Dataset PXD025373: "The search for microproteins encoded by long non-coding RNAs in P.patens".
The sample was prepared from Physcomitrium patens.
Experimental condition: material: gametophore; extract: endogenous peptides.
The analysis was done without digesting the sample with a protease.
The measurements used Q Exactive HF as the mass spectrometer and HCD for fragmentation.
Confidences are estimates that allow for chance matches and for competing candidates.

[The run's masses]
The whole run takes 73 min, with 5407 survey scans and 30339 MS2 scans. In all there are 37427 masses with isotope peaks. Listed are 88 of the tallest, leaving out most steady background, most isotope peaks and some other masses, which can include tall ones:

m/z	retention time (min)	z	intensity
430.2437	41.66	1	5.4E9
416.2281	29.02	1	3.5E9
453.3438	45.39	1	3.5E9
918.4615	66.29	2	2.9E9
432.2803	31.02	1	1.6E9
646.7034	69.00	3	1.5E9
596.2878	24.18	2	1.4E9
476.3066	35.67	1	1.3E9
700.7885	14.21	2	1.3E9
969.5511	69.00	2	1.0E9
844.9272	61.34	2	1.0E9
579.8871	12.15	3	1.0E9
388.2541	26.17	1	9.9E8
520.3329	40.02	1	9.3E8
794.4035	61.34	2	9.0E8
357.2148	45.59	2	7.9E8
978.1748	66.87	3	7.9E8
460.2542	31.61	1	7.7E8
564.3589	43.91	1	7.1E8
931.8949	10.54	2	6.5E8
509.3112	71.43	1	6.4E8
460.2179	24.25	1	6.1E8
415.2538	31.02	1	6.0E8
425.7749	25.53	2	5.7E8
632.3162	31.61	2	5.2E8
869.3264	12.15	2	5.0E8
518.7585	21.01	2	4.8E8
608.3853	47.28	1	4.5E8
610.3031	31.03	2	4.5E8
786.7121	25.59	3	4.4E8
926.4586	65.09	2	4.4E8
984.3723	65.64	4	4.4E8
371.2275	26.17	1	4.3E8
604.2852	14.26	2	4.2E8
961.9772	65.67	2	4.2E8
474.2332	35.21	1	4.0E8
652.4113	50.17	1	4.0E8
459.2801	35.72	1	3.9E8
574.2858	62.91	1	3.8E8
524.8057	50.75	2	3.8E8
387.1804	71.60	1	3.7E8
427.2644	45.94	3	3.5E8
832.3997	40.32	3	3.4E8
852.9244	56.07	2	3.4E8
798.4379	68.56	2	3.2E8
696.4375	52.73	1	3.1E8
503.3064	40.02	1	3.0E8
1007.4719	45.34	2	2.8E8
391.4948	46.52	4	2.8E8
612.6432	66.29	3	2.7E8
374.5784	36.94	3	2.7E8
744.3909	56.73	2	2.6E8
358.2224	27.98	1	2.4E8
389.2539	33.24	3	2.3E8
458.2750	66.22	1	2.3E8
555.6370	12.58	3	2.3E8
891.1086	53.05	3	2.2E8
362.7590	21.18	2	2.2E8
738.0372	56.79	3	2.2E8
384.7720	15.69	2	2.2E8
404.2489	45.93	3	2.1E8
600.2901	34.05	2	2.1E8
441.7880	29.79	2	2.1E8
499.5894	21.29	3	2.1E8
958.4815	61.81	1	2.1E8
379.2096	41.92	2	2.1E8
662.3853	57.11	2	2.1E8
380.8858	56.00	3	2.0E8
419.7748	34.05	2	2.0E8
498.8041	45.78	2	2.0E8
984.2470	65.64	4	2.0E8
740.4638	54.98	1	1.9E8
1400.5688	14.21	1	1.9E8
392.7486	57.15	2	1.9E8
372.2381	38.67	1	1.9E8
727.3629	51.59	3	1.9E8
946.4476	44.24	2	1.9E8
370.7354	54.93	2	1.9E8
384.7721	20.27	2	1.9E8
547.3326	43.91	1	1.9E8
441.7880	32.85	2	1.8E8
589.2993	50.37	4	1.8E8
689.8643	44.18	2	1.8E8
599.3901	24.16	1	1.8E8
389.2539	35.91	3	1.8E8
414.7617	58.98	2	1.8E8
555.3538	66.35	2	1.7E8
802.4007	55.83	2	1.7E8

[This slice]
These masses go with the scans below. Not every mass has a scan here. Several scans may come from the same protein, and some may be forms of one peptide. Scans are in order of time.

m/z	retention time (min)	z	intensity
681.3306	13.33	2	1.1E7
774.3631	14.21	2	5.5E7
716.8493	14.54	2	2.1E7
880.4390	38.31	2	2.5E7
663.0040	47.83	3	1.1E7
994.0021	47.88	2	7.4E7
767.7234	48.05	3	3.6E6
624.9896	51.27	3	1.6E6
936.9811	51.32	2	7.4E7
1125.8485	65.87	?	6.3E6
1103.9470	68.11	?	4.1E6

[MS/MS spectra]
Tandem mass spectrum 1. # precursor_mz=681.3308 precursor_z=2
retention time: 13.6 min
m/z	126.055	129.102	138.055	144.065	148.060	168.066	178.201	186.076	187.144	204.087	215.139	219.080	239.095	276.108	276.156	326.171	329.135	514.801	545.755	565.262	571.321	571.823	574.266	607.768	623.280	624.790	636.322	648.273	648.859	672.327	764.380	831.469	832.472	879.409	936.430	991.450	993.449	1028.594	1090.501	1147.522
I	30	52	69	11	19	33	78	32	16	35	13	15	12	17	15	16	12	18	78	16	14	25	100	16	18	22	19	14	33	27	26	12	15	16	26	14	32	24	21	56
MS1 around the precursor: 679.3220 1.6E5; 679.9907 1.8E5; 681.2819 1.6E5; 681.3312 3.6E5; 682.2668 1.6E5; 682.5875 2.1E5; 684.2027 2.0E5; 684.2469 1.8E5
Annotated peaks: 148.060 (y(1)), 187.144 (a(2)), 215.139 (b(2)), 276.156 (y(2)), 545.755 (y(12)^2), 565.262 (y(13)-H2O^2), 574.266 (y(13)^2), 624.790 (y(14)^2), 636.322 (y(6)), 672.327 (precursor-H2O^2), 764.380 (y(8)), 879.409 (y(9)), 936.430 (y(10)), 993.449 (y(11)), 1090.501 (y(12)), 1147.522 (y(13))
ID: LTGPGGDGASTTAKE
Match confidence: confident
Not ruled out: none
From: Uncharacterized protein (LOC112272658, A0A2K1IX92)

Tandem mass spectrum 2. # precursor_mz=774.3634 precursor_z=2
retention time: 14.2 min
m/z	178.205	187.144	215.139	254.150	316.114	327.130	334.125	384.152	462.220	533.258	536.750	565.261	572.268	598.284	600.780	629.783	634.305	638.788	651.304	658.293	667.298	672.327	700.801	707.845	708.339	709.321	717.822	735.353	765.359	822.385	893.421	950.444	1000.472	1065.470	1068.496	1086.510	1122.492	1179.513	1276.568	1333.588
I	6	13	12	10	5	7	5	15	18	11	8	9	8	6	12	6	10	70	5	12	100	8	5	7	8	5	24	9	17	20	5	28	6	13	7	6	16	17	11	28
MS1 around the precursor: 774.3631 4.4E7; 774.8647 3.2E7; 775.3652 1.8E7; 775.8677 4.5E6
Relative to scan 1, the neutral mass is about 186.07 Da heavier. Shared peaks include scan 1's b(2). Shifted by that mass: that scan's y(1) to 334.125 (y(3) here), y(2) to 462.220 (y(4) here), y(6) to 822.385 (y(8) here), y(8) to 950.444 (y(10) here), y(9) to 1065.470 (y(11) here).
Annotated peaks: 187.144 (a(2)), 215.139 (b(2)), 254.150 (b(3)-H2O), 316.114 (y(3)-H2O), 327.130 (int(PGGD)), 334.125 (y(3)), 384.152 (int(PGGDG)), 462.220 (y(4)), 533.258 (y(5)), 598.284 (b(7)), 629.783 (y(14)-H2O^2), 634.305 (y(6)), 638.788 (y(14)^2), 658.293 (y(15)-H2O^2), 667.298 (y(15)^2), 672.327 (b(15)^2), 707.845 (b(16)^2), 708.339 (b(9)-H2O), 717.822 (y(16)^2), 735.353 (y(7)), 765.359 (precursor-H2O^2), 822.385 (y(8)), 893.421 (y(9)), 950.444 (y(10)), 1065.470 (y(11)), 1068.496 (b(13)-H2O), 1086.510 (b(13)), 1122.492 (y(12)), 1179.513 (y(13)), 1276.568 (y(14)), 1333.588 (y(15))
ID: LTGPGGDGASTTAKEAD
Match confidence: confident
Not ruled out: none
From: Uncharacterized protein (LOC112272658, A0A2K1IX92)

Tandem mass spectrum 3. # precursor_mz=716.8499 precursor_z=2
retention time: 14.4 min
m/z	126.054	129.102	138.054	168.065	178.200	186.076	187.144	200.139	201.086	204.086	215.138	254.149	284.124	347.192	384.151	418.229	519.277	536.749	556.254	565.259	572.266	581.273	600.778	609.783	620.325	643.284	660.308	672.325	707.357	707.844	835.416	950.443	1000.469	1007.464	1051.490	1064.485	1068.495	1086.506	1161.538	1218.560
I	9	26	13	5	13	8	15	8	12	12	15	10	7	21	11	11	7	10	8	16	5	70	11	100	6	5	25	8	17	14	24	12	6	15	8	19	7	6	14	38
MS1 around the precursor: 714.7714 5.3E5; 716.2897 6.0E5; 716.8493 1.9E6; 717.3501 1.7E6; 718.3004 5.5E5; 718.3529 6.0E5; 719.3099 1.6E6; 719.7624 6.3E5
Relative to scan 1, this peptide measures about 71.04 Da heavier. Shared peaks include that scan's b(2). Moved by the same mass: scan 1's y(2) to 347.192 (y(3) here), y(6) to 707.357 (y(7) here), y(8) to 835.416 (y(9) here), y(9) to 950.443 (y(10) here), y(10) to 1007.464 (y(11) here).
Annotated peaks: 187.144 (a(2)), 200.139 (int(AK)), 201.086 (y(2)-H2O), 215.138 (b(2)), 254.149 (b(3)-H2O), 347.192 (y(3)), 384.151 (int(PGGDG)), 418.229 (y(4)), 519.277 (y(5)), 572.266 (y(13)-H2O^2), 581.273 (y(13)^2), 600.778 (y(14)-H2O^2), 609.783 (y(14)^2), 620.325 (y(6)), 660.308 (y(15)^2), 672.325 (b(15)^2), 707.357 (y(7)), 707.844 (precursor-H2O^2), 835.416 (y(9)), 950.443 (y(10)), 1007.464 (y(11)), 1064.485 (y(12)), 1068.495 (b(13)-H2O), 1086.506 (b(13)), 1161.538 (y(13)), 1218.560 (y(14))
ID: LTGPGGDGASTTAKEA
Match confidence: confident
Not ruled out: none
From: Uncharacterized protein (LOC112272658, A0A2K1IX92)

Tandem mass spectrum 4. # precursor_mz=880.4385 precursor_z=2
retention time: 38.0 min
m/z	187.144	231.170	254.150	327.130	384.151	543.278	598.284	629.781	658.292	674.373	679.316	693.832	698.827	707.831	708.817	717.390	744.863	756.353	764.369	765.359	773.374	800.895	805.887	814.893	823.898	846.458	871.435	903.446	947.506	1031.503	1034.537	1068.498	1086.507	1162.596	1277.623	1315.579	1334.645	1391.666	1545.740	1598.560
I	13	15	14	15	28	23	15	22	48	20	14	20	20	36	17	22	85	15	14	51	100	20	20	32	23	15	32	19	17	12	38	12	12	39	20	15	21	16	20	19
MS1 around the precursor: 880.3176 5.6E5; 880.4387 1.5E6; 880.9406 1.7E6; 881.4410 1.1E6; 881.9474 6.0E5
Relative to scan 2, the neutral mass is about 212.15 Da heavier. Recurring here: scan 2's b(7) and b(13). Moved by the same mass: scan 2's y(4) to 674.373 (y(6) here), y(6) to 846.458 (y(8) here), y(7) to 947.506 (y(9) here), y(8) to 1034.537 (y(10) here), y(10) to 1162.596 (y(12) here).
Annotated peaks: 187.144 (a(2)), 231.170 (y(2)), 254.150 (b(3)-H2O), 327.130 (int(PGGD)), 384.151 (int(PGGDG)), 598.284 (b(7)), 674.373 (y(6)), 744.863 (y(16)^2), 756.353 (b(17)-H2O^2), 764.369 (y(17)-H2O^2), 765.359 (b(17)^2), 773.374 (y(17)^2), 805.887 (b(18)-H2O^2), 814.893 (b(18)^2), 823.898 (y(18)^2), 846.458 (y(8)), 871.435 (precursor-H2O^2), 947.506 (y(9)), 1034.537 (y(10)), 1068.498 (b(13)-H2O), 1086.507 (b(13)), 1162.596 (y(12)), 1277.623 (y(13)), 1334.645 (y(14)), 1391.666 (y(15)), 1545.740 (y(17))
ID: LTGPGGDGASTTAKEADVL
Match confidence: confident
Not ruled out: none
From: Uncharacterized protein (LOC112272658, A0A2K1IX92)

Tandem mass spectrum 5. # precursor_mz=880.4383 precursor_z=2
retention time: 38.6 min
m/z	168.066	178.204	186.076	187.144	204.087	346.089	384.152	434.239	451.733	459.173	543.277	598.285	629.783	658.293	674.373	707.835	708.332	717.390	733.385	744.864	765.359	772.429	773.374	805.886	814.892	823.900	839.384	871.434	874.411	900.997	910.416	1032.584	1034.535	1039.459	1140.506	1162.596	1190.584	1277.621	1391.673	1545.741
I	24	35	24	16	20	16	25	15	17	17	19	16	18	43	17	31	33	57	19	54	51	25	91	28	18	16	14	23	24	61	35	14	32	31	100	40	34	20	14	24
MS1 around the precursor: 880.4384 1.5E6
The same precursor as scan 4. Recurring here: scan 4's y(10), y(12), y(13), y(15), y(16)^2, y(17), y(17)^2 and y(18)^2.
Annotated peaks: 187.144 (a(2)), 384.152 (int(PGGDG)), 598.285 (b(7)), 674.373 (y(6)), 708.332 (b(9)-H2O), 744.864 (y(16)^2), 765.359 (b(17)^2), 773.374 (y(17)^2), 805.886 (b(18)-H2O^2), 814.892 (b(18)^2), 823.900 (y(18)^2), 871.434 (precursor-H2O^2), 1034.535 (y(10)), 1162.596 (y(12)), 1277.621 (y(13)), 1391.673 (y(15)), 1545.741 (y(17))
ID: LTGPGGDGASTTAKEADVL
Match confidence: confident
Not ruled out: none
From: Uncharacterized protein (LOC112272658, A0A2K1IX92)

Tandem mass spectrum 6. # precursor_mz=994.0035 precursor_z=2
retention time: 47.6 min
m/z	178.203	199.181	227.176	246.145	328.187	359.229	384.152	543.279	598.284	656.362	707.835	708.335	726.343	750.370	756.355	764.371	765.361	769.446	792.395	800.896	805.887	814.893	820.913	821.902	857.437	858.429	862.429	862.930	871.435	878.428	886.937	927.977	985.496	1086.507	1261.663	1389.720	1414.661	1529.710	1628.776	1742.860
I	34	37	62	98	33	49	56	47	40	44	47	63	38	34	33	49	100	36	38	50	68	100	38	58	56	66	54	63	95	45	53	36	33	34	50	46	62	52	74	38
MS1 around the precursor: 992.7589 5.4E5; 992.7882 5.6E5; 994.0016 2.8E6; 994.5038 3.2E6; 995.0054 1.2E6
Against scan 4, the neutral mass is about 227.13 Da heavier. The peaks in common include scan 4's b(7), b(13), b(17)^2 and b(18)^2. Shifted by that mass, divided by the ion's charge: that scan's y(10) to 1261.663 (y(12) here), y(12) to 1389.720 (y(14) here), y(16)^2 to 858.429 (y(18)^2 here), y(17)^2 to 886.937 (y(19)^2 here).
Annotated peaks: 199.181 (int(LL-CO)), 227.176 (int(LL)), 246.145 (y(2)), 328.187 (int(DVL)), 359.229 (y(3)), 384.152 (int(PGGDG)), 598.284 (b(7)), 708.335 (b(9)-H2O), 726.343 (b(9)), 756.355 (b(17)-H2O^2), 765.361 (b(17)^2), 800.896 (y(17)-H2O^2), 805.887 (b(18)-H2O^2), 814.893 (b(18)^2), 858.429 (y(18)^2), 862.429 (b(19)-H2O^2), 862.930 (b(19)-H2O^2 13C), 871.435 (b(19)^2), 878.428 (y(19)-NH3^2), 886.937 (y(19)^2), 927.977 (b(20)^2), 985.496 (precursor-NH3^2), 1086.507 (b(13)), 1261.663 (y(12)), 1389.720 (y(14)), 1529.710 (b(17)), 1628.776 (b(18))
ID: LTGPGGDGASTTAKEADVLLN
Match confidence: confident
Not ruled out: none
From: Uncharacterized protein (LOC112272658, A0A2K1IX92)

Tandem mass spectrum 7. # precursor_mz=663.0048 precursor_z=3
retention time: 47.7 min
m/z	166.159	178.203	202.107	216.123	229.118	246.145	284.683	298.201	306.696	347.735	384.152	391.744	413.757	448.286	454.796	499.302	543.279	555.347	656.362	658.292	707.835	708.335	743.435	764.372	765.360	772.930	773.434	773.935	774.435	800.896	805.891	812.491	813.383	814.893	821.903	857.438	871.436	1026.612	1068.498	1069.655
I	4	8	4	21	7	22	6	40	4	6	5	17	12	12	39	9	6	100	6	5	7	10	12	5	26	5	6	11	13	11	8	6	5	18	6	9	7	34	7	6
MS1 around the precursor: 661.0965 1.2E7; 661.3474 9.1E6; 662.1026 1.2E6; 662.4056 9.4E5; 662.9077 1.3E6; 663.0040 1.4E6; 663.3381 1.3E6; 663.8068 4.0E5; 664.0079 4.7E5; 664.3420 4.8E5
The same neutral mass as scan 6, at another charge and at about the same time. Shared peaks include that scan's b(17)^2, b(18)^2, b(19)^2 and y(2).
Annotated peaks: 229.118 (y(2)-NH3), 246.145 (y(2)), 384.152 (int(PGGDG)), 708.335 (b(9)-H2O), 765.360 (b(17)^2), 800.896 (y(17)-H2O^2), 805.891 (b(18)-H2O^2), 813.383 (b(10)), 814.893 (b(18)^2), 871.436 (b(19)^2), 1068.498 (b(13)-H2O)
ID: LTGPGGDGASTTAKEADVLLN
Match confidence: fairly confident
Not ruled out: none
From: Uncharacterized protein (LOC112272658, A0A2K1IX92)

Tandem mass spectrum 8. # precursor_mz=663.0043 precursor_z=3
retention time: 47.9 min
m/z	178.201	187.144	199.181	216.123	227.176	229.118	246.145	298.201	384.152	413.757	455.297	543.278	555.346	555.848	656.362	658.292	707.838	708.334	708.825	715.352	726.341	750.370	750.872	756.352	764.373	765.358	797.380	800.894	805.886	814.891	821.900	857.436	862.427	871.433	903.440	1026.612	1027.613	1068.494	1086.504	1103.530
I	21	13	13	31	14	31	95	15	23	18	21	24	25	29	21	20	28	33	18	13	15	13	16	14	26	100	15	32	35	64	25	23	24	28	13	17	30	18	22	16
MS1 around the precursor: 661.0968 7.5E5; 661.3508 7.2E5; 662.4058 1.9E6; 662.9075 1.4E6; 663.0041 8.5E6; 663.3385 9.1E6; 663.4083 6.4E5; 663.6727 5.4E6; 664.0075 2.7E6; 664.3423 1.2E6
Same neutral mass as scan 6, at another charge and at about the same time. The peaks in common include that scan's b(9), b(13), b(17)^2, b(18)^2, b(19)^2 and y(2).
Annotated peaks: 187.144 (a(2)), 199.181 (int(LL-CO)), 227.176 (int(LL)), 229.118 (y(2)-NH3), 246.145 (y(2)), 384.152 (int(PGGDG)), 707.838 (b(16)^2), 708.334 (b(9)-H2O), 726.341 (b(9)), 756.352 (b(17)-H2O^2), 765.358 (b(17)^2), 800.894 (y(17)-H2O^2), 805.886 (b(18)-H2O^2), 814.891 (b(18)^2), 862.427 (b(19)-H2O^2), 871.433 (b(19)^2), 1068.494 (b(13)-H2O), 1086.504 (b(13))
ID: LTGPGGDGASTTAKEADVLLN
Match confidence: fairly confident
Not ruled out: none
From: Uncharacterized protein (LOC112272658, A0A2K1IX92)

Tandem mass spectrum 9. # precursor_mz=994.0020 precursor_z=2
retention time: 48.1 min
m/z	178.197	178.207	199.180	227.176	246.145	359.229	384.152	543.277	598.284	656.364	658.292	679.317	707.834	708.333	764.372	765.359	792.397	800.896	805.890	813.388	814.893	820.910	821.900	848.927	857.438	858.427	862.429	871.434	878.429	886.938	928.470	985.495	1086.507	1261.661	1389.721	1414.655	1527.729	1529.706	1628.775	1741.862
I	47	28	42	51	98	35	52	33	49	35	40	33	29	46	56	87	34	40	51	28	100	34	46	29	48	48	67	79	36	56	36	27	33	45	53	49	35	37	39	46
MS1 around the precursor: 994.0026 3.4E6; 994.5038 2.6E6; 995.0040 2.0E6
The same neutral mass as scan 8, in a different charge state and at about the same time. The peaks in common include scan 8's b(13), b(17)^2, b(18)^2, b(19)^2 and y(2).
Annotated peaks: 199.180 (int(LL-CO)), 227.176 (int(LL)), 246.145 (y(2)), 359.229 (y(3)), 384.152 (int(PGGDG)), 598.284 (b(7)), 708.333 (b(9)-H2O), 765.359 (b(17)^2), 800.896 (y(17)-H2O^2), 805.890 (b(18)-H2O^2), 814.893 (b(18)^2), 858.427 (y(18)^2), 862.429 (b(19)-H2O^2), 871.434 (b(19)^2), 878.429 (y(19)-NH3^2), 886.938 (y(19)^2), 985.495 (precursor-NH3^2), 1086.507 (b(13)), 1261.661 (y(12)), 1389.721 (y(14)), 1529.706 (b(17)), 1628.775 (b(18)), 1741.862 (b(19))
ID: LTGPGGDGASTTAKEADVLLN
Match confidence: confident
Not ruled out: none
From: Uncharacterized protein (LOC112272658, A0A2K1IX92)

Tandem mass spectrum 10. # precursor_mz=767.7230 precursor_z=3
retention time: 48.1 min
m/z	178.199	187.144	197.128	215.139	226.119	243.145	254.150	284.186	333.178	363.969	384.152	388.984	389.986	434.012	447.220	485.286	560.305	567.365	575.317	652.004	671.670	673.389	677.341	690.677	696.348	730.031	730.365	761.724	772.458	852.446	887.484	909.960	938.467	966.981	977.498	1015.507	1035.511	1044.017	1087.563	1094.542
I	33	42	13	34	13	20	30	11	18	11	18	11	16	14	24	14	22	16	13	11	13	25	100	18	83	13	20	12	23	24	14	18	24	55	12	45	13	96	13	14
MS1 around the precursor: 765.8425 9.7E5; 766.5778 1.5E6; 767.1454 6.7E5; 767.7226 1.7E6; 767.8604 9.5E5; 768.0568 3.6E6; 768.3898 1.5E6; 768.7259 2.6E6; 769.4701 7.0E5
Compared with scan 6, this peptide measures about 314.15 Da heavier. Shifted by that mass, divided by the ion's charge: scan 6's y(2) to 560.305 (y(5) here), y(3) to 673.389 (y(6) here), y(18)^2 to 1015.507 (y(21)^2 here), y(19)^2 to 1044.017 (y(22)^2 here).
Annotated peaks: 187.144 (a(2)), 197.128 (b(2)-H2O), 215.139 (b(2)), 243.145 (int(NK)), 254.150 (b(3)-H2O), 333.178 (y(3)), 384.152 (int(PGGDG)), 447.220 (y(4)), 560.305 (y(5)), 673.389 (y(6)), 677.341 (y(21)^3), 696.348 (y(22)^3), 730.031 (y(23)^3), 730.365 (y(23)^3 13C), 761.724 (precursor-H2O^3), 772.458 (y(7)), 852.446 (y(17)^2), 887.484 (y(8)), 909.960 (y(18)^2), 938.467 (y(19)^2), 966.981 (y(20)^2), 1015.507 (y(21)^2), 1035.511 (y(22)-NH3^2), 1044.017 (y(22)^2), 1087.563 (y(10)), 1094.542 (y(23)^2)
ID: LTGPGGDGASTTAKEADVLLNKAD
Match confidence: confident
Not ruled out: none
From: Uncharacterized protein (LOC112272658, A0A2K1IX92)

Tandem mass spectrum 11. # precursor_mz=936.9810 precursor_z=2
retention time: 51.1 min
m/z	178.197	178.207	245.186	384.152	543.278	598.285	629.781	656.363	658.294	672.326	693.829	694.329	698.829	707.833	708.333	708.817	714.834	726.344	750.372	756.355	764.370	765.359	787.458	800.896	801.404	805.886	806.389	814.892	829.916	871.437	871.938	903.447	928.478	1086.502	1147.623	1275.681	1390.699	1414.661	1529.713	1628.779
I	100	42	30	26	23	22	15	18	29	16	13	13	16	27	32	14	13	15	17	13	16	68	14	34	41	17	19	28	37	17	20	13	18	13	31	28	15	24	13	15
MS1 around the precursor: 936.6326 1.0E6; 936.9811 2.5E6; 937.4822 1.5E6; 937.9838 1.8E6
Against scan 4, this peptide measures about 113.09 Da heavier. Recurring here: that scan's b(7), b(13), b(17)^2 and b(18)^2. Shifted by that mass, divided by the ion's charge: that scan's y(6) to 787.458 (y(7) here), y(10) to 1147.623 (y(11) here), y(12) to 1275.681 (y(13) here), y(13) to 1390.699 (y(14) here), y(16)^2 to 801.404 (y(17)^2 here).
Annotated peaks: 245.186 (y(2)), 384.152 (int(PGGDG)), 598.285 (b(7)), 672.326 (b(15)^2), 708.333 (b(9)-H2O), 726.344 (b(9)), 756.355 (b(17)-H2O^2), 765.359 (b(17)^2), 787.458 (y(7)), 801.404 (y(17)^2), 805.886 (b(18)-H2O^2), 806.389 (b(18)-H2O^2 13C), 814.892 (b(18)^2), 829.916 (y(18)^2), 871.437 (b(19)^2), 871.938 (b(19)^2 13C), 928.478 (precursor-NH3^2), 1086.502 (b(13)), 1147.623 (y(11)), 1275.681 (y(13)), 1390.699 (y(14)), 1529.713 (b(17)), 1628.779 (b(18))
ID: LTGPGGDGASTTAKEADVLL
Match confidence: confident
Not ruled out: none
From: Uncharacterized protein (LOC112272658, A0A2K1IX92)

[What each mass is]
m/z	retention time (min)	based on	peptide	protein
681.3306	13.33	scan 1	LTGPGGDGASTTAKE	Uncharacterized protein (A0A2K1IX92)
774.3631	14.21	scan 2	LTGPGGDGASTTAKEAD	Uncharacterized protein (A0A2K1IX92)
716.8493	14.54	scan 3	LTGPGGDGASTTAKEA	Uncharacterized protein (A0A2K1IX92)
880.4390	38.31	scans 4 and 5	LTGPGGDGASTTAKEADVL	Uncharacterized protein (A0A2K1IX92)
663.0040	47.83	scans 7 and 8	LTGPGGDGASTTAKEADVLLN	Uncharacterized protein (A0A2K1IX92)
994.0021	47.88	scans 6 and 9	LTGPGGDGASTTAKEADVLLN	Uncharacterized protein (A0A2K1IX92)
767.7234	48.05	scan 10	LTGPGGDGASTTAKEADVLLNKAD	Uncharacterized protein (A0A2K1IX92)
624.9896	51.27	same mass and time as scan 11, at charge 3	LTGPGGDGASTTAKEADVLL	Uncharacterized protein (A0A2K1IX92)
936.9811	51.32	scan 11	LTGPGGDGASTTAKEADVLL	Uncharacterized protein (A0A2K1IX92)
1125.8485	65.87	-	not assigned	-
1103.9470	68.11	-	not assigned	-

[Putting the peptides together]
- Scans 1, 2, 3, 4, 5, 6, 7, 8, 9, 10 and 11: 7 peptides of Uncharacterized protein (LOC112272658, A0A2K1IX92). These scans cover residues 93-116 of its 278 residues.